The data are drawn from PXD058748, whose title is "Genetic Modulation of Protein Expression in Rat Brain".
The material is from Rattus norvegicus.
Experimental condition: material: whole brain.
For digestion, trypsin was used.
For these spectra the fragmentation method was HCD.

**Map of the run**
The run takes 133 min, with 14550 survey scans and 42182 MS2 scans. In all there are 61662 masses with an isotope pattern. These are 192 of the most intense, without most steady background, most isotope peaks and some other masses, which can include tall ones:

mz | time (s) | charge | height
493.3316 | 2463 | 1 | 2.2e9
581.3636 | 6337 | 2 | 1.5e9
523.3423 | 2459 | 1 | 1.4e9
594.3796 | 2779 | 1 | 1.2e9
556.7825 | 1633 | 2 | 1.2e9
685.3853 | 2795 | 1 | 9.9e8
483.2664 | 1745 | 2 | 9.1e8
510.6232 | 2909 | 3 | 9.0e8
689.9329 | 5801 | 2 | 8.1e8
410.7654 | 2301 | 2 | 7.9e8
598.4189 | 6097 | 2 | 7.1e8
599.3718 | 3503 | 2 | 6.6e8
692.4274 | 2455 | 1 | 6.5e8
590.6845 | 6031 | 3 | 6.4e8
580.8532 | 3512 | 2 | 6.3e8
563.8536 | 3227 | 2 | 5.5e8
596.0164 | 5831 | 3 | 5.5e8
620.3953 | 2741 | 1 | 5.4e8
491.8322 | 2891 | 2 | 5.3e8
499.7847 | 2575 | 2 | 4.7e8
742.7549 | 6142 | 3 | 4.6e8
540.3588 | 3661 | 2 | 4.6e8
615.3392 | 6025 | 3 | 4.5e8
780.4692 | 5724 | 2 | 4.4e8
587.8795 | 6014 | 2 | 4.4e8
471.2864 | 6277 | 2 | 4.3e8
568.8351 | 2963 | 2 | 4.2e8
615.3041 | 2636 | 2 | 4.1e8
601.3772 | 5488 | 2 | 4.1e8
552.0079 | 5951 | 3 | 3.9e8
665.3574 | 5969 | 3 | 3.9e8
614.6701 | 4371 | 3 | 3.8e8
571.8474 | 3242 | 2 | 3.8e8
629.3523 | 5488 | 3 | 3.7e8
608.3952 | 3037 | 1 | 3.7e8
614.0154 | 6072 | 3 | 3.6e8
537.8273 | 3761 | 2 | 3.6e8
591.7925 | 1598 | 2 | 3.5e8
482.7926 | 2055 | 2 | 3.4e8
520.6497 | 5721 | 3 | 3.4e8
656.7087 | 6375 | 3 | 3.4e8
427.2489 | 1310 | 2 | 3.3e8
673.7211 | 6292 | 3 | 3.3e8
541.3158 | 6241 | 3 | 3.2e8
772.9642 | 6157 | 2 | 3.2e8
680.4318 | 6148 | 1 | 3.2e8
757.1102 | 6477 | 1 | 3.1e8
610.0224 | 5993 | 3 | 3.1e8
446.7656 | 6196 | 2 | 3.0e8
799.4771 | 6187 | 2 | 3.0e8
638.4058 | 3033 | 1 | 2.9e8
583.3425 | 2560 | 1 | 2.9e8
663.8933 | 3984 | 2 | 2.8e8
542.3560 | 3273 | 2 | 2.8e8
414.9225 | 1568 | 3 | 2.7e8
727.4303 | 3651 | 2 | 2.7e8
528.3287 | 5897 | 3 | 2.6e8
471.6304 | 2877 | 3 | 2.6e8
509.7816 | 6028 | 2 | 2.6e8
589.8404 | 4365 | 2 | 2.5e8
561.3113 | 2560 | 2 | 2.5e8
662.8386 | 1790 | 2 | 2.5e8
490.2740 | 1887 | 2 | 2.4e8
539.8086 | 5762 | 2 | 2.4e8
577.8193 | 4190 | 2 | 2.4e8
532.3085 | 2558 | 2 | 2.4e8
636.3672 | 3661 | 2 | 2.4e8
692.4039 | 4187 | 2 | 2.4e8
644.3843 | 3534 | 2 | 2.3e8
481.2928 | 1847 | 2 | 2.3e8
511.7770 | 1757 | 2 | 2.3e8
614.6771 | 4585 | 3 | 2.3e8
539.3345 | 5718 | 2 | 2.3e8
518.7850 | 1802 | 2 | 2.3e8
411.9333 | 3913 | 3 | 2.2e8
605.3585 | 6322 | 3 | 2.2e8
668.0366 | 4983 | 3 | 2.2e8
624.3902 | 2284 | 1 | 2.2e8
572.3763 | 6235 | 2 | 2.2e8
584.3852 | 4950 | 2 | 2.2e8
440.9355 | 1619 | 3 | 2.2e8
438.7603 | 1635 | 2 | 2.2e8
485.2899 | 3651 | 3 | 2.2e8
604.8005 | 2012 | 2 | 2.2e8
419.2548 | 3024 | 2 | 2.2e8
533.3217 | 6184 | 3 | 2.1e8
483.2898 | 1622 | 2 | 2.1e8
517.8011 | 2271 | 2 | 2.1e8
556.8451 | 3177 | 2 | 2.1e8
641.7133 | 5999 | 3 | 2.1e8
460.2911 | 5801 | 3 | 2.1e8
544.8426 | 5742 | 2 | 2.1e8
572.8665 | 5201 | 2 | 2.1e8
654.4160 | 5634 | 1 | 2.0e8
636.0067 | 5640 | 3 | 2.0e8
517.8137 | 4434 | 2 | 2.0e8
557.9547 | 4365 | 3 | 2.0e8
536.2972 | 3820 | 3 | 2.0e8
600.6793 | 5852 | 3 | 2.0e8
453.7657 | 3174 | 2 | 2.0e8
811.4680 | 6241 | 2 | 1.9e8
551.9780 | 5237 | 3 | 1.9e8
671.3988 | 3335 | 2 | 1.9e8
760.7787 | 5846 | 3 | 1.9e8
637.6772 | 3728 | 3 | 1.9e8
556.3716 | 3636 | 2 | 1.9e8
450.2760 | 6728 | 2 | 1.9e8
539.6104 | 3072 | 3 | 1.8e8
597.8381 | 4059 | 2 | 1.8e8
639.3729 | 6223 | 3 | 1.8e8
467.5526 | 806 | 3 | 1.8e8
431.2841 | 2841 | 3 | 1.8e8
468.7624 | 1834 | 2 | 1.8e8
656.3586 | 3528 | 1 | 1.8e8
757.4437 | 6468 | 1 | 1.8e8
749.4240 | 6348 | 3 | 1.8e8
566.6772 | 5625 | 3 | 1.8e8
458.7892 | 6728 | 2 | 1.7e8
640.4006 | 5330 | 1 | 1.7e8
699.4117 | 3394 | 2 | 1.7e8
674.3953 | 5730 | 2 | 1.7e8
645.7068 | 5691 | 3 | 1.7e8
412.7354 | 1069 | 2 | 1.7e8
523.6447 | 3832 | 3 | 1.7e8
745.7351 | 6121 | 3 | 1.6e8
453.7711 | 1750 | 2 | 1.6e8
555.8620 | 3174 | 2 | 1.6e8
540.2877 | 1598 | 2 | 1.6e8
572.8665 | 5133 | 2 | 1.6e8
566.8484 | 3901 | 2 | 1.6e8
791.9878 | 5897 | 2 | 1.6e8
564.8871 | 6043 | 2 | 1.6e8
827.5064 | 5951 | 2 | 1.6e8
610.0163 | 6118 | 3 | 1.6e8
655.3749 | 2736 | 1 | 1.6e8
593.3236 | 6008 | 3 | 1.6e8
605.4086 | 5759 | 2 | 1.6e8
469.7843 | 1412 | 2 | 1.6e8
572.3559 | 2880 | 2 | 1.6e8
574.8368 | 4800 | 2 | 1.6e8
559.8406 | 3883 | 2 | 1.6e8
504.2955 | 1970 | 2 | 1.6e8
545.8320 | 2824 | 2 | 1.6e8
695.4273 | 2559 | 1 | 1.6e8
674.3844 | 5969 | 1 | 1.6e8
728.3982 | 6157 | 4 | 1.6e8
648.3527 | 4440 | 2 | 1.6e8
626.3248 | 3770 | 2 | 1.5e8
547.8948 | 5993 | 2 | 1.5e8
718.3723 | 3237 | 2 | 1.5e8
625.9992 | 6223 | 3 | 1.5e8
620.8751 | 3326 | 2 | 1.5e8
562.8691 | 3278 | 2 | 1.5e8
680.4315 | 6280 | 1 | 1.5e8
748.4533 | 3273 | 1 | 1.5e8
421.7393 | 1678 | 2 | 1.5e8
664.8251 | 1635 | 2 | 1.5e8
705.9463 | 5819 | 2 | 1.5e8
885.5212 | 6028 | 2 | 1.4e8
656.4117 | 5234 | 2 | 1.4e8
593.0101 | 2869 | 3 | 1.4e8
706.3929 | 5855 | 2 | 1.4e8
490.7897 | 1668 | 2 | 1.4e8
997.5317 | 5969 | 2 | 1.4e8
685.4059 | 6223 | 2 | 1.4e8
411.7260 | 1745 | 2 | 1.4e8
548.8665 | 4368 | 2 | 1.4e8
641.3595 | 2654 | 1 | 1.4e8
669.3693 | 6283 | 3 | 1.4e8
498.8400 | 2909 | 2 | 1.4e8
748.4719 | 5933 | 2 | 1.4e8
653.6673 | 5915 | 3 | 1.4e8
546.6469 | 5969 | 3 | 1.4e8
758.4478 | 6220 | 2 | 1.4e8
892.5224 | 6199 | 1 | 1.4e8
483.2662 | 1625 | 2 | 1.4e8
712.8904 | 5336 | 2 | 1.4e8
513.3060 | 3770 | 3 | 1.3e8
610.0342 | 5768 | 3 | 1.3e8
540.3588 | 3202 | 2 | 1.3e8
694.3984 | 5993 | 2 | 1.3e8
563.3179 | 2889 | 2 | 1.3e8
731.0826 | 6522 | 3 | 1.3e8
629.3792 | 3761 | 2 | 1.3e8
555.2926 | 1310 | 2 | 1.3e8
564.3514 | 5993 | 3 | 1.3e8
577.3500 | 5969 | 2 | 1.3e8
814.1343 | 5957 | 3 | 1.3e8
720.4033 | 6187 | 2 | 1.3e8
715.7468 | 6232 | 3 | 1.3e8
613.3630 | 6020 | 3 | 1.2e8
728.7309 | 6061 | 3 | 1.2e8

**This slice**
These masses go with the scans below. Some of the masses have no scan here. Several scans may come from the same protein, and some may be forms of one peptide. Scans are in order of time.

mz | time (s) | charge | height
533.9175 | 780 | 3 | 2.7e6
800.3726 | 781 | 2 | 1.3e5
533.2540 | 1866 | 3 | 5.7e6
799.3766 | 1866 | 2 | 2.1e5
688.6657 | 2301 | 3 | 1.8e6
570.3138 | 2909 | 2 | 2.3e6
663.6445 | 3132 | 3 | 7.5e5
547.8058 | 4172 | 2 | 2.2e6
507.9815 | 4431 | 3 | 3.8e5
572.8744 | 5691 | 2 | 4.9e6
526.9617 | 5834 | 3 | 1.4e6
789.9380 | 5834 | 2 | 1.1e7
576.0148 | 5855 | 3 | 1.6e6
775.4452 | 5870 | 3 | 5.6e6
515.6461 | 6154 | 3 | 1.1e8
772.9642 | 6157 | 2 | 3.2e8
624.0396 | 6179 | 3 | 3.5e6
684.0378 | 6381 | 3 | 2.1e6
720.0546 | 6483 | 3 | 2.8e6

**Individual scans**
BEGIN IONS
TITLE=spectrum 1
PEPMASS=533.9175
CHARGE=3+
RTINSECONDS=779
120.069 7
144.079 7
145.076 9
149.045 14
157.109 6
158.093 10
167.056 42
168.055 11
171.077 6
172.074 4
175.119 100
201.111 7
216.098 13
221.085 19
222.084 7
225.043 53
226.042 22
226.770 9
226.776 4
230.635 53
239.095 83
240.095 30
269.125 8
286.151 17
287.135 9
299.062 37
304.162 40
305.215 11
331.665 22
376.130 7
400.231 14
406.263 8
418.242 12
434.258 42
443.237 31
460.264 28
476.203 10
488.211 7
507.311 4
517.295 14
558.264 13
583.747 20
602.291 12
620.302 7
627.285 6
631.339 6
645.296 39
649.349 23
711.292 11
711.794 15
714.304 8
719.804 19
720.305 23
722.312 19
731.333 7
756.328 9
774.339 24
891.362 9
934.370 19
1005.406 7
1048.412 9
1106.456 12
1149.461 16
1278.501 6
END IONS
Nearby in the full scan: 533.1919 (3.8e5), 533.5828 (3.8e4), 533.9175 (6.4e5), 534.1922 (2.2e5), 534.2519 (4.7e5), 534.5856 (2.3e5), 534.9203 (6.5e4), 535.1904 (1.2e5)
Annotated peaks:
175.119  y1
304.162  y2
460.264  y3
230.635  y3^2
331.665  y5^2
476.203  y7^2
583.747  y9^2
434.258  b1
649.349  b3
157.109  y1-H2O
158.093  y1-NH3
286.151  y2-H2O
287.135  y2-NH3
443.237  y3-NH3
558.264  y4-NH3
645.296  y5-NH3
774.339  y6-NH3
934.370  y7-NH3
1048.412  y8-NH3
1149.461  y9-NH3
517.295  b2-H2O
631.339  b3-H2O
406.263  a1
507.311  a2
216.098  internal-TN
376.130  internal-TNC(+57.02)
488.211  internal-ESDR
305.215  intact tag
Ranked matches:
1. (+304.21)-ETNC(+57.02)ESDRER 99%
From: E3 ubiquitin-protein ligase HUWE1 (Huwe1, P51593)

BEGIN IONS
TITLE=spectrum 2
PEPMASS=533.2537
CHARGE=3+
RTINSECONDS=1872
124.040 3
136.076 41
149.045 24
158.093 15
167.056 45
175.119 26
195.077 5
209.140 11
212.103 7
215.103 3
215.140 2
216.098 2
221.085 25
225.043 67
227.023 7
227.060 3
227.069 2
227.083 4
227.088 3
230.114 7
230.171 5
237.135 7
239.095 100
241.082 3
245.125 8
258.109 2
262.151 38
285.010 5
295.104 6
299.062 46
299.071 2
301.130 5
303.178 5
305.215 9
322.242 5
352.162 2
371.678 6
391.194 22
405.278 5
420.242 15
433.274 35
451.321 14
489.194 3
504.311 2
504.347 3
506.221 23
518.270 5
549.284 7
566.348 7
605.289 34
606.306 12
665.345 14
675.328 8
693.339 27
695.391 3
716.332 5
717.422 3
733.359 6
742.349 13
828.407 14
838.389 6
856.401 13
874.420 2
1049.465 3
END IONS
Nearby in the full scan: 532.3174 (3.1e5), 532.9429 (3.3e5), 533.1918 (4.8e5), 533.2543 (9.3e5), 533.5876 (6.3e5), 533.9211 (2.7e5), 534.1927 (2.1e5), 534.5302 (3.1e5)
Annotated peaks:
175.119  y1
262.151  y2
391.194  y3
506.221  y4
605.289  y5
742.349  y6
371.678  y6^2
1049.465  y9
420.242  b1
549.284  b2
606.306  b3
693.339  b4
856.401  b5
158.093  y1-NH3
245.125  y2-NH3
489.194  y4-NH3
675.328  b4-H2O
838.389  b5-H2O
665.345  a4
828.407  a5
352.162  internal-HVD
136.076  imm. Y
305.215  intact tag
Ranked matches:
1. (+304.21)-DEGSYHVDESR 99%
From: Neurexin-1 (Nrxn1, Q63372)

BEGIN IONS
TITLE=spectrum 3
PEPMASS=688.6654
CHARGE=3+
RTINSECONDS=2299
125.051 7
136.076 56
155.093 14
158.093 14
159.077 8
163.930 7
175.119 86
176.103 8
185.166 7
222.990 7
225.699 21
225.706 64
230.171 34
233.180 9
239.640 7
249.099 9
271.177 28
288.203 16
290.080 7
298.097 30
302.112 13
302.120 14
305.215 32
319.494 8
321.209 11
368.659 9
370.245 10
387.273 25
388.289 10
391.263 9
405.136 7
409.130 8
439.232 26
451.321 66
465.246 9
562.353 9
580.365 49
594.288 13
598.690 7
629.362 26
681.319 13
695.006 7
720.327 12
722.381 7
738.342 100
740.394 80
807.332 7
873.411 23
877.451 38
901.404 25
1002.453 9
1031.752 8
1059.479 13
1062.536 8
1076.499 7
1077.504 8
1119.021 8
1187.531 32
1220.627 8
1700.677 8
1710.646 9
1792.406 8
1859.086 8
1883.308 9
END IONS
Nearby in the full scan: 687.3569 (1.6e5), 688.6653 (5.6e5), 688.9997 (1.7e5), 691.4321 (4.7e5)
Annotated peaks:
451.321  y1
580.365  y2
740.394  y3
877.451  y4
439.232  y4^2
1062.536  y6
465.246  b1
594.288  b2
681.319  b3
738.342  b4
901.404  b5
1002.453  b6
1059.479  b7
1187.531  b8
807.332  b11^2
562.353  y2-H2O
722.381  y3-H2O
720.327  b4-H2O
873.411  a5
159.077  internal-TG
290.080  internal-C(+57.02)E
298.097  internal-HC(+57.02)
136.076  imm. Y
305.215  intact tag
Ranked matches:
1. (+304.21)-C(+57.02)ESGYTGQHC(+57.02)EK(+304.21) 99%
From: Tomoregulin-1 (Tmeff1, Q9QYV1)

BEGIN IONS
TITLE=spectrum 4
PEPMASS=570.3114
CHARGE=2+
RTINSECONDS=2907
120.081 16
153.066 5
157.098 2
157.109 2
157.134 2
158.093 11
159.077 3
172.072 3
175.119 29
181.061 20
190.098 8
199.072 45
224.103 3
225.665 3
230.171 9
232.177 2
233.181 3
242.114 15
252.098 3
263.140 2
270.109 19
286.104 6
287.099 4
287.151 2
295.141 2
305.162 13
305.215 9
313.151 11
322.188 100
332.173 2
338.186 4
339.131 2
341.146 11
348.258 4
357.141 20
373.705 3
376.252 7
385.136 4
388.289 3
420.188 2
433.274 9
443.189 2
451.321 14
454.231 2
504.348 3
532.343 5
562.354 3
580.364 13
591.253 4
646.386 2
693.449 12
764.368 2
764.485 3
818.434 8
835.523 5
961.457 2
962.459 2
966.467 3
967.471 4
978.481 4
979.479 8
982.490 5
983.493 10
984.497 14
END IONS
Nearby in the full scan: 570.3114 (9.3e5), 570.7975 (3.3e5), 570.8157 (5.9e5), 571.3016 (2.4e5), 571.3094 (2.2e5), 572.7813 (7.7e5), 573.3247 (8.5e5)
Annotated peaks:
175.119  y1
322.188  y2
764.368  y7
376.252  b1
433.274  b2
532.343  b3
646.386  b4
818.434  b6
157.109  y1-H2O
158.093  y1-NH3
305.162  y2-NH3
420.188  y3-NH3
591.253  y5-NH3
348.258  a1
504.348  a3
287.099  internal-NGD
120.081  imm. F
305.215  intact tag
Ranked matches:
1. (+304.21)-AGVNGDFR 99%
From: Ribosyldihydronicotinamide dehydrogenase [quinone] (Nqo2, Q6AY80)

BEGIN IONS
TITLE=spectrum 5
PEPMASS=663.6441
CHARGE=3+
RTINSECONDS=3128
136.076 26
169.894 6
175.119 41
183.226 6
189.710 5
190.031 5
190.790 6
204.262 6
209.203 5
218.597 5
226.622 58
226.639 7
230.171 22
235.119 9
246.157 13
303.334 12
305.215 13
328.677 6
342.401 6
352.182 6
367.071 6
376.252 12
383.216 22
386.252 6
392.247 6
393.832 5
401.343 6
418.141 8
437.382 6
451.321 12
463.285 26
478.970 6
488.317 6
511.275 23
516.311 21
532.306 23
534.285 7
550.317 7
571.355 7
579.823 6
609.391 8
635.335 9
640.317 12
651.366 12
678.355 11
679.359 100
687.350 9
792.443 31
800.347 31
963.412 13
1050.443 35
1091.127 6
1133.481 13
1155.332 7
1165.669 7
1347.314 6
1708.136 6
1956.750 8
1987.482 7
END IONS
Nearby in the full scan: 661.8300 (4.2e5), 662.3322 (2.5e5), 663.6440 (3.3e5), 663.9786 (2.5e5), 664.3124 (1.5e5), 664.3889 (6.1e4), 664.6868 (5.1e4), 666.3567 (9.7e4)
Annotated peaks:
175.119  y1
246.157  y2
383.216  y3
511.275  y4
640.317  y5
800.347  y6
963.412  y7
1050.443  y8
376.252  b1
463.285  b2
550.317  b3
679.359  b4
792.443  b5
1133.481  y9-CH4SO
532.306  b3-H2O
651.366  a4
418.141  internal-C(+57.02)EQ
136.076  imm. Y
305.215  intact tag
Ranked matches:
1. (+304.21)-ASSELM(+15.99)SYC(+57.02)EQHAR 99%
From: Guanine nucleotide-binding protein G(I)/G(S)/G(O) subunit gamma-7 (Gng7, P43425)

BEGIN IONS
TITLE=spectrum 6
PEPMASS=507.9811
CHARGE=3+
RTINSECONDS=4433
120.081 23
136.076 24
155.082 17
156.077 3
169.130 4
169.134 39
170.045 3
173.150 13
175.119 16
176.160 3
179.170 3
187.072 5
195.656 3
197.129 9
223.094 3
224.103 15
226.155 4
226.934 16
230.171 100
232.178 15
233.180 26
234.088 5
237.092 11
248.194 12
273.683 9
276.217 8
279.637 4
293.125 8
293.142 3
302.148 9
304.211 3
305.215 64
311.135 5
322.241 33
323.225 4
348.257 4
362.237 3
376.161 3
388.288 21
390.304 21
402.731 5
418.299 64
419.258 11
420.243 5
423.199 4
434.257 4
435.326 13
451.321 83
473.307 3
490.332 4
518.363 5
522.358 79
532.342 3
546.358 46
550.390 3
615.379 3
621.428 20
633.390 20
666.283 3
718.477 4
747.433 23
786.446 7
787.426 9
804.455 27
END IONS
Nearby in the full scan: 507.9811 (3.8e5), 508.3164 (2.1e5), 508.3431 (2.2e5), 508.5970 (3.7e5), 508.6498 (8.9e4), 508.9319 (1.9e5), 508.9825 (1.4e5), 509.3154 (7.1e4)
Annotated peaks:
451.321  y1
522.358  y2
621.428  y3
718.477  y4
418.299  b1
546.358  b2
633.390  b3
747.433  b4
804.455  b5
615.379  b3-H2O
786.446  b5-H2O
787.426  b5-NH3
390.304  a1
518.363  a2
155.082  internal-GP
169.134  internal-PV-CO
197.129  internal-PV
305.215  intact tag
Ranked matches:
1. (+304.21)-LQSNGPVAK(+304.21) 99%
From: Nucleolar and coiled-body phosphoprotein 1 (Nolc1, P41777)

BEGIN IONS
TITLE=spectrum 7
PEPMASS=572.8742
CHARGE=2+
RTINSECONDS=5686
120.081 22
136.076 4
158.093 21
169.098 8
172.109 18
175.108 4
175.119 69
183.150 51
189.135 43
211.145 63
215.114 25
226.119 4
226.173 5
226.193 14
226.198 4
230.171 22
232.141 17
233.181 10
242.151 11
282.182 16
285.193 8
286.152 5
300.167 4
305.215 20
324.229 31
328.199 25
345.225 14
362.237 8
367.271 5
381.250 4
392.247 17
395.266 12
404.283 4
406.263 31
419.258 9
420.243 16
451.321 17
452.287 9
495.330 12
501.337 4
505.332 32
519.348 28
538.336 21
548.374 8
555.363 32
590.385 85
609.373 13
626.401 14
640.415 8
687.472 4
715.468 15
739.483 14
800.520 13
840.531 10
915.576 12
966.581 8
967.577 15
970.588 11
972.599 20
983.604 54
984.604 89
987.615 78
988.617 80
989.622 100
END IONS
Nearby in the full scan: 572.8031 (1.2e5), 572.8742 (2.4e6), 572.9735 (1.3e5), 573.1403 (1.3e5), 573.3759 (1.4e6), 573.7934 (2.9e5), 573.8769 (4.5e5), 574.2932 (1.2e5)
Annotated peaks:
175.119  y1
232.141  y2
345.225  y3
555.363  y5
626.401  y6
739.483  y7
406.263  b1
519.348  b2
590.385  b3
800.520  b5
158.093  y1-NH3
215.114  y2-NH3
328.199  y3-NH3
538.336  y5-NH3
609.373  y6-NH3
501.337  b2-H2O
282.182  internal-IAP
324.229  internal-PII
381.250  internal-PIIG
395.266  internal-IAPI
305.215  intact tag
Ranked matches:
1. (+304.21)-TIAPIIGR 99%
From: Cell division cycle 5-like protein (Cdc5l, O08837)

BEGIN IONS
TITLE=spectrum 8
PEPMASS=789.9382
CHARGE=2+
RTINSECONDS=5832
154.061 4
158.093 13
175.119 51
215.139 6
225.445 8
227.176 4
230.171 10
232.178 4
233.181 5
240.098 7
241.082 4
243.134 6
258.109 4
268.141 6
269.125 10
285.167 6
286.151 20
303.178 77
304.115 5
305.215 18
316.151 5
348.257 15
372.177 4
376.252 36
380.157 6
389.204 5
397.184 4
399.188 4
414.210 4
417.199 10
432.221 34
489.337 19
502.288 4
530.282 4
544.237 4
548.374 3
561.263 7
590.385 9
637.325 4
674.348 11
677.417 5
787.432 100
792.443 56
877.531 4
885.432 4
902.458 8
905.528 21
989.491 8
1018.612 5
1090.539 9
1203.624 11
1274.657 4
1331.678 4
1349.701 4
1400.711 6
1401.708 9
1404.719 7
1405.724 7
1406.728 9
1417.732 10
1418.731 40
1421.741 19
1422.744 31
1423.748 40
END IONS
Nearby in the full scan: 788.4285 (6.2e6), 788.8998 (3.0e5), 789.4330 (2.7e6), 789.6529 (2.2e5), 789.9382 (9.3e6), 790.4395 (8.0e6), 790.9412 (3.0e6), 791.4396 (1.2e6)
Annotated peaks:
175.119  y1
303.178  y2
432.221  y3
561.263  y4
674.348  y5
787.432  y6
902.458  y7
989.491  y8
1090.539  y9
1203.624  y10
376.252  b1
489.337  b2
590.385  b3
677.417  b4
792.443  b5
905.528  b6
1018.612  b7
158.093  y1-NH3
285.167  y2-H2O
286.151  y2-NH3
414.210  y3-H2O
544.237  y4-NH3
885.432  y7-NH3
348.257  a1
877.531  a6
215.139  internal-LT
227.176  internal-IL
240.098  internal-EQ-H2O
243.134  internal-LE
258.109  internal-EQ
304.115  internal-TSD
316.151  internal-SDI
372.177  internal-LEE
417.199  internal-LTSD
305.215  intact tag
Ranked matches:
1. (+304.21)-ALTSDILEEQR 99%
From: Ribosyldihydronicotinamide dehydrogenase [quinone] (Nqo2, Q6AY80)

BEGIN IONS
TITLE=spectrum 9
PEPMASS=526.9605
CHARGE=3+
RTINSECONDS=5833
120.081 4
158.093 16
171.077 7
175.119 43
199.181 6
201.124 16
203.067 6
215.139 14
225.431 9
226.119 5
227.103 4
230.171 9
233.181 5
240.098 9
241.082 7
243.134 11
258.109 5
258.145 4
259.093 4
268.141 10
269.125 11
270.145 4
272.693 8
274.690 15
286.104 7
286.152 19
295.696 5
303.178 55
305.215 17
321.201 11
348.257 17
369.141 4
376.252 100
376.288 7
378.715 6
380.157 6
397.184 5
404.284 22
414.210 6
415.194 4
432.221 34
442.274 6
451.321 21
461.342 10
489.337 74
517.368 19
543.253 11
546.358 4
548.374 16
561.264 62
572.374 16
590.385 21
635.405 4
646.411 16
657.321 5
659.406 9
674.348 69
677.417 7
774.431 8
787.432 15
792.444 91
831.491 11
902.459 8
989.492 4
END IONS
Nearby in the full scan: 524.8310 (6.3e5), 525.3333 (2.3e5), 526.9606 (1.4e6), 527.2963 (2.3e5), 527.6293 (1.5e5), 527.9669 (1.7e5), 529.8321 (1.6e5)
The same neutral mass as scan 8, in a different charge state and at about the same time. The peaks in common include that scan's y1, y2, y3, y4, y5, y6, y7 and y8.
Annotated peaks:
175.119  y1
303.178  y2
432.221  y3
561.264  y4
674.348  y5
787.432  y6
902.459  y7
989.492  y8
376.252  b1
489.337  b2
590.385  b3
677.417  b4
792.444  b5
158.093  y1-NH3
286.152  y2-NH3
414.210  y3-H2O
415.194  y3-NH3
543.253  y4-H2O
657.321  y5-NH3
572.374  b3-H2O
659.406  b4-H2O
774.431  b5-H2O
348.257  a1
461.342  a2
203.067  internal-SD
215.139  internal-LT
240.098  internal-EQ-H2O
241.082  internal-EE-H2O
243.134  internal-LE
258.109  internal-EQ
259.093  internal-EE
305.215  intact tag
Ranked matches:
1. (+304.21)-ALTSDILEEQR 99%
From: Ribosyldihydronicotinamide dehydrogenase [quinone] (Nqo2, Q6AY80)

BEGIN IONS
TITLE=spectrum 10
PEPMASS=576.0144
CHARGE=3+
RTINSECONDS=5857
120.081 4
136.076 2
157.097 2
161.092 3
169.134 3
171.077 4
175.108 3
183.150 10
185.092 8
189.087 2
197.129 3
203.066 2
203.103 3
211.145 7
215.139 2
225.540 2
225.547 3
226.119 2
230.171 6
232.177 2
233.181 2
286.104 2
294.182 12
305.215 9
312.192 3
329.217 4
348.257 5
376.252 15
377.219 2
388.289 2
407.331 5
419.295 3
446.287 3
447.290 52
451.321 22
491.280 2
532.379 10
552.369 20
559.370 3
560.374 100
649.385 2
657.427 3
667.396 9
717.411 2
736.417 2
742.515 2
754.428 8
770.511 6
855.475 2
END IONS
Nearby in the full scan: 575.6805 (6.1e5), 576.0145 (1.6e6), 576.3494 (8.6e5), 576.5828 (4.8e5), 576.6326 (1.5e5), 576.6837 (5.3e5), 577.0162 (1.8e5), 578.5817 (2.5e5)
Annotated peaks:
451.321  y1
552.369  y2
667.396  y3
754.428  y4
855.475  y5
376.252  b1
447.290  b2
560.374  b3
657.427  b4
770.511  b5
649.385  y3-H2O
736.417  y4-H2O
348.257  a1
419.295  a2
532.379  a3
742.515  a5
161.092  internal-TS-CO
171.077  internal-TS-H2O
175.108  internal-TT-CO
183.150  internal-LP-CO
185.092  internal-TT-H2O
189.087  internal-TS
197.129  internal-LT-H2O
203.066  internal-SD
203.103  internal-TT
211.145  internal-LP
215.139  internal-LT
294.182  internal-PLT-H2O
312.192  internal-PLT
305.215  intact tag
Ranked matches:
1. (+304.21)-AALPLTTSDTK(+304.21) 99%
From: E3 ubiquitin-protein ligase HUWE1 (Huwe1, P51593)

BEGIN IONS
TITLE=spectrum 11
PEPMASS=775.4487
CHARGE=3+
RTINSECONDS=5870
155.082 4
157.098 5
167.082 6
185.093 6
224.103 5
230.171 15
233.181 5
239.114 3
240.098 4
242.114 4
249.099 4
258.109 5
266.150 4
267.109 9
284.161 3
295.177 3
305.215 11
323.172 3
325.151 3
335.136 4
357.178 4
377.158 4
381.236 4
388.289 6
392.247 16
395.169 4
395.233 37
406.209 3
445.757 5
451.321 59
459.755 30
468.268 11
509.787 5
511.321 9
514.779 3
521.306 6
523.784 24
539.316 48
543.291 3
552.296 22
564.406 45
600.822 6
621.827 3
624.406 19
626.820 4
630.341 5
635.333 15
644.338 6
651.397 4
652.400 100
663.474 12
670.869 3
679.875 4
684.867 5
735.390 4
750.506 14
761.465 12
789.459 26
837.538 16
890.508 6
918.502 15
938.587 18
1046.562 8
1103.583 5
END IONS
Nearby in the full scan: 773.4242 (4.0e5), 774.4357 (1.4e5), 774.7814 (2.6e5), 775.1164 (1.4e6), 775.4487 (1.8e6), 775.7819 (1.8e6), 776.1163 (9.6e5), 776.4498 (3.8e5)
Annotated peaks:
451.321  y1
564.406  y2
663.474  y3
750.506  y4
837.538  y5
938.587  y6
392.247  b1
539.316  b2
652.400  b3
789.459  b4
395.233  b4^2
918.502  b5
459.755  b5^2
1046.562  b6
523.784  b6^2
1103.583  b7
552.296  b7^2
600.822  b8^2
644.338  b9^2
521.306  b2-H2O
514.779  b6-H2O^2
543.291  b7-H2O^2
635.333  b9-H2O^2
684.867  b10-H2O^2
735.390  b11-H2O^2
511.321  a2
624.406  a3
761.465  a4
890.508  a5
155.082  internal-GP
157.098  internal-PS-CO
167.082  internal-PS-H2O
185.093  internal-PS
224.103  internal-GPS-H2O
239.114  internal-HE-CO
240.098  internal-EQ-H2O
242.114  internal-GPS
249.099  internal-HE-H2O
258.109  internal-EQ
266.150  internal-PSV-H2O
267.109  internal-HE
284.161  internal-PSV
377.158  internal-HEQ-H2O
395.169  internal-HEQ
305.215  intact tag
Ranked matches:
1. (+304.21)-SFIHEQGPSVTSSVIK(+304.21) 90%
From: BTB/POZ domain-containing protein 8 (Btbd8, D4A0X3)

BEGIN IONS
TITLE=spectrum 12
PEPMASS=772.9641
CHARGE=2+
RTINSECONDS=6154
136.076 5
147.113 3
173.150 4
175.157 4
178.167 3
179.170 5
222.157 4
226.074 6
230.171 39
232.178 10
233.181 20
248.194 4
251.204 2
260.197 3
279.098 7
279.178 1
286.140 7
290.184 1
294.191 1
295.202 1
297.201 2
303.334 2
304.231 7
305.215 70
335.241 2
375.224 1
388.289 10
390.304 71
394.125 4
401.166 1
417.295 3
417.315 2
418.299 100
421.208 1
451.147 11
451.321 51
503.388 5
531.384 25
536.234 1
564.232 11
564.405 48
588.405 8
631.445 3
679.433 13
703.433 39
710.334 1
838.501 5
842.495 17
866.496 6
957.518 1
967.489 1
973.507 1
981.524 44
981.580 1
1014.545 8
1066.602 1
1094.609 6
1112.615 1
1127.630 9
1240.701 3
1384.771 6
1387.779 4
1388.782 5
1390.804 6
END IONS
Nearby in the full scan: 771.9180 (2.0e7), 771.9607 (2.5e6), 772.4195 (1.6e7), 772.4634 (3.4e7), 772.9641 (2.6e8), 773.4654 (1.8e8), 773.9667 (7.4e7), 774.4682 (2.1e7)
Annotated peaks:
451.321  y1
564.405  y2
679.433  y3
842.495  y4
957.518  y5
1014.545  y6
1127.630  y7
418.299  b1
531.384  b2
588.405  b3
703.433  b4
866.496  b5
981.524  b6
1094.609  b7
390.304  a1
503.388  a2
838.501  a5
279.098  internal-DY
286.140  internal-LGD
394.125  internal-DYD
451.147  internal-GDYD
136.076  imm. Y
305.215  intact tag
Ranked matches:
1. (+304.21)-ILGDYDIK(+304.21) 99%
From: Synapsin-2 (Syn2, Q63537)

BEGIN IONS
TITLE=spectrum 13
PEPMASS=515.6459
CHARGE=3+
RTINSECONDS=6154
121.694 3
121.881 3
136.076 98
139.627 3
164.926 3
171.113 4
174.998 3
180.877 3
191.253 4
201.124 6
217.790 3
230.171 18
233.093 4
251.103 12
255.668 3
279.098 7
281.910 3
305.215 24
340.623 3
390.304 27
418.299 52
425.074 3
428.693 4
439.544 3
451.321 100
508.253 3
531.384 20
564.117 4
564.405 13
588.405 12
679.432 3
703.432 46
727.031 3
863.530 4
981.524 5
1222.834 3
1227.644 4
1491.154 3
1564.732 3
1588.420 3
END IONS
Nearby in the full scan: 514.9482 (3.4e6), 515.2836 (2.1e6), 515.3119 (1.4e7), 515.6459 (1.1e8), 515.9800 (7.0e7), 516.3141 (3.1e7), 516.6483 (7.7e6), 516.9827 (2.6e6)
The same neutral mass as scan 12, in a different charge state and at about the same time. The peaks in common include that scan's b1, b2, b3, b4, b6, y1, y2 and y3.
Annotated peaks:
451.321  y1
564.405  y2
679.432  y3
418.299  b1
531.384  b2
588.405  b3
703.432  b4
981.524  b6
390.304  a1
171.113  internal-LG
251.103  internal-DY-CO
279.098  internal-DY
136.076  imm. Y
305.215  intact tag
Ranked matches:
1. (+304.21)-ILGDYDIK(+304.21) 99%
From: Synapsin-2 (Syn2, Q63537)

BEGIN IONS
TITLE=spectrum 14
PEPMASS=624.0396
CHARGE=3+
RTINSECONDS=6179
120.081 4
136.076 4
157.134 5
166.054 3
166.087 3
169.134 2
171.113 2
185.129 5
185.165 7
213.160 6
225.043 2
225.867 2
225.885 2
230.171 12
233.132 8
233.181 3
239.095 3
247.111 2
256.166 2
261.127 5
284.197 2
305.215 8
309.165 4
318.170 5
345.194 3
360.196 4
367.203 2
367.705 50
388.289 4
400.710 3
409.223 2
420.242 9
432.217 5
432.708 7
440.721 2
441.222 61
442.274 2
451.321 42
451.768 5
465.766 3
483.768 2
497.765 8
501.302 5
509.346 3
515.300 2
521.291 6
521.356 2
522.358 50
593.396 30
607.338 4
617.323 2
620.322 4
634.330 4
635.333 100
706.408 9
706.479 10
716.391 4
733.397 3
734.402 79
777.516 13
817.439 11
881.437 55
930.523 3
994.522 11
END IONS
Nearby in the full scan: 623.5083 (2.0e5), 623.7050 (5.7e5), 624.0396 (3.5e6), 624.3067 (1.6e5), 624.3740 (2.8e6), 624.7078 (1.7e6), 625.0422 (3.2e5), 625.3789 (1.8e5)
Annotated peaks:
451.321  y1
522.358  y2
593.396  y3
706.479  y4
777.516  y5
420.242  b1
521.291  b2
635.333  b3
734.402  b4
881.437  b5
994.522  b6
617.323  b3-H2O
716.391  b4-H2O
817.439  b5-CH4SO
930.523  b6-CH4SO
607.338  a3
706.408  a4
157.134  internal-AL-CO
171.113  internal-VA
185.129  internal-AL
185.165  internal-LV-CO
213.160  internal-LV
233.132  internal-M(+15.99)L-CO
247.111  internal-VM(+15.99)
256.166  internal-ALA
261.127  internal-M(+15.99)L
284.197  internal-LVA
360.196  internal-VM(+15.99)L
305.215  intact tag
Ranked matches:
1. (+304.21)-DTNVM(+15.99)LVALAAK(+304.21) 99%
From: Cytoskeleton-associated protein 5 (Ckap5, A0A8I6ALB1)

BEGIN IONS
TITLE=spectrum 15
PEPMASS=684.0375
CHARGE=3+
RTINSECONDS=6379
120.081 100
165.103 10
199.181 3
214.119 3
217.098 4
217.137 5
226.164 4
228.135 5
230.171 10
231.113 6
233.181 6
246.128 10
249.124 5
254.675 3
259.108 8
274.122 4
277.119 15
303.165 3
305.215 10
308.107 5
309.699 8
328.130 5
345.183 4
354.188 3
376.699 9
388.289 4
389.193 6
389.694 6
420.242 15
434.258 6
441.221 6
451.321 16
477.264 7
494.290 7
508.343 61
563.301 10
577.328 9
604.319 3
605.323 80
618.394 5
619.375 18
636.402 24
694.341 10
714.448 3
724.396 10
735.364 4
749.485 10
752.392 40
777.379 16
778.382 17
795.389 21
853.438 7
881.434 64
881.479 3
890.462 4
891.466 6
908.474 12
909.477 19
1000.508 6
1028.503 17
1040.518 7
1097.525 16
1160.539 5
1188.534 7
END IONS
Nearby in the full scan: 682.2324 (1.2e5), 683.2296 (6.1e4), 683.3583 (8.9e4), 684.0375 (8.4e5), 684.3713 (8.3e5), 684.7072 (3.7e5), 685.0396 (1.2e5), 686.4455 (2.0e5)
Annotated peaks:
451.321  y1
226.164  y1^2
508.343  y2
254.675  y2^2
636.402  y3
749.485  y4
420.242  b1
477.264  b2
605.323  b3
752.392  b4
881.434  b5
1028.503  b6
1188.534  b7
618.394  y3-H2O
619.375  y3-NH3
735.364  b4-NH3
577.328  a3
724.396  a4
853.438  a5
1000.508  a6
1160.539  a7
246.128  internal-C(+57.02)L-CO
249.124  internal-FE-CO
259.108  internal-FE-H2O
274.122  internal-C(+57.02)L
277.119  internal-FE
308.107  internal-FC(+57.02)
120.081  imm. F
305.215  intact tag
Ranked matches:
1. (+304.21)-DGQFEFC(+57.02)LLQGK(+304.21) 99%
From: Gasdermin E (Gsdme, F1MAG0)

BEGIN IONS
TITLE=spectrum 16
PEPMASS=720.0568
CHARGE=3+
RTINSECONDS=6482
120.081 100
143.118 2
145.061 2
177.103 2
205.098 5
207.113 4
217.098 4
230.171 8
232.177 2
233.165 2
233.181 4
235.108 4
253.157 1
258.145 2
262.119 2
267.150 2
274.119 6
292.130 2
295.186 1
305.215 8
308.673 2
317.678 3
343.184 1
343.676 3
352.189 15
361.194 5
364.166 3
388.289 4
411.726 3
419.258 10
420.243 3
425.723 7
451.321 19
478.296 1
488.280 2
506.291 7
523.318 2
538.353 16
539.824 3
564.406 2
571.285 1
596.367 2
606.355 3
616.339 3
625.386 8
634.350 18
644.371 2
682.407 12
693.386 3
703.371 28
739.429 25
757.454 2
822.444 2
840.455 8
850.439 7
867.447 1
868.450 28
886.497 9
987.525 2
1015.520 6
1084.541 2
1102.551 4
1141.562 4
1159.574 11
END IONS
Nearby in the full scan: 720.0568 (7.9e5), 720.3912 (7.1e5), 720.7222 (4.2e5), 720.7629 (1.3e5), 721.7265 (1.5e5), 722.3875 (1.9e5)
Annotated peaks:
451.321  y1
538.353  y2
625.386  y3
682.407  y4
739.429  y5
886.497  y6
419.258  b1
506.291  b2
634.350  b3
868.450  b5
1015.520  b6
1102.551  b7
1159.574  b8
488.280  b2-H2O
616.339  b3-H2O
703.371  b4-H2O
850.439  b5-H2O
1084.541  b7-H2O
1141.562  b8-H2O
478.296  a2
606.355  a3
840.455  a5
987.525  a6
145.061  internal-SG
177.103  internal-FG-CO
205.098  internal-FG
207.113  internal-SF-CO
217.098  internal-SF-H2O
235.108  internal-SF
258.145  internal-SGL
262.119  internal-FGG
274.119  internal-FSG-H2O
292.130  internal-FSG
120.081  imm. F
305.215  intact tag
Ranked matches:
1. (+304.21)-NSQSFFSGLFGGSSK(+304.21) 99%
From: Alpha-soluble NSF attachment protein (Napa, P54921)

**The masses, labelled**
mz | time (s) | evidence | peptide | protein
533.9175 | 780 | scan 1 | (+304.21)-ETNC(+57.02)ESDRER | Huwe1
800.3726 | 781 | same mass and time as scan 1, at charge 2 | (+304.21)-ETNC(+57.02)ESDRER | Huwe1
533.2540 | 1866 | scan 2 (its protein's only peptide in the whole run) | (+304.21)-DEGSYHVDESR | Nrxn1 (rests on one peptide)
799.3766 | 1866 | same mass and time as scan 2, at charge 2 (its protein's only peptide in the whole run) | (+304.21)-DEGSYHVDESR | Nrxn1 (rests on one peptide)
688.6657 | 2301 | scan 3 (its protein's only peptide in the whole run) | (+304.21)-C(+57.02)ESGYTGQHC(+57.02)EK(+304.21) | Tmeff1 (rests on one peptide)
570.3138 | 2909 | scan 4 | (+304.21)-AGVNGDFR | Nqo2
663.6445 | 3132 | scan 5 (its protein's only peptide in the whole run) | (+304.21)-ASSELM(+15.99)SYC(+57.02)EQHAR | Gng7 (rests on one peptide)
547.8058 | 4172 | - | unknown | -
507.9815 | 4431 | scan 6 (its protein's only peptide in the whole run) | (+304.21)-LQSNGPVAK(+304.21) | Nolc1 (rests on one peptide)
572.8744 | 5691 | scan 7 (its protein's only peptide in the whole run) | (+304.21)-TIAPIIGR | Cdc5l (rests on one peptide)
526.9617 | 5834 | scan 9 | (+304.21)-ALTSDILEEQR | Nqo2
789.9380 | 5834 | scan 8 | (+304.21)-ALTSDILEEQR | Nqo2
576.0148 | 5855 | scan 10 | (+304.21)-AALPLTTSDTK(+304.21) | Huwe1
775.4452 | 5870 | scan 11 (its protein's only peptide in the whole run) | (+304.21)-SFIHEQGPSVTSSVIK(+304.21) | Btbd8 (rests on one peptide)
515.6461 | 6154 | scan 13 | (+304.21)-ILGDYDIK(+304.21) | Syn2
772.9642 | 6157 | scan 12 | (+304.21)-ILGDYDIK(+304.21) | Syn2
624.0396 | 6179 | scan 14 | (+304.21)-DTNVM(+15.99)LVALAAK(+304.21) | Ckap5
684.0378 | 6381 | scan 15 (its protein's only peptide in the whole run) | (+304.21)-DGQFEFC(+57.02)LLQGK(+304.21) | Gsdme (rests on one peptide)
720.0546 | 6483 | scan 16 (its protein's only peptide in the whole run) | (+304.21)-NSQSFFSGLFGGSSK(+304.21) | Napa (rests on one peptide)

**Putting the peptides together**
- Scans 1 and 10: 2 peptides of E3 ubiquitin-protein ligase HUWE1 (Huwe1, P51593). These scans cover residues 1574-1584 and 3435-3444 of its 4454 residues.
- Scans 4, 8 and 9: 2 peptides of Ribosyldihydronicotinamide dehydrogenase [quinone] (Nqo2, Q6AY80). These scans cover residues 80-90 and 159-166 of its 231 residues.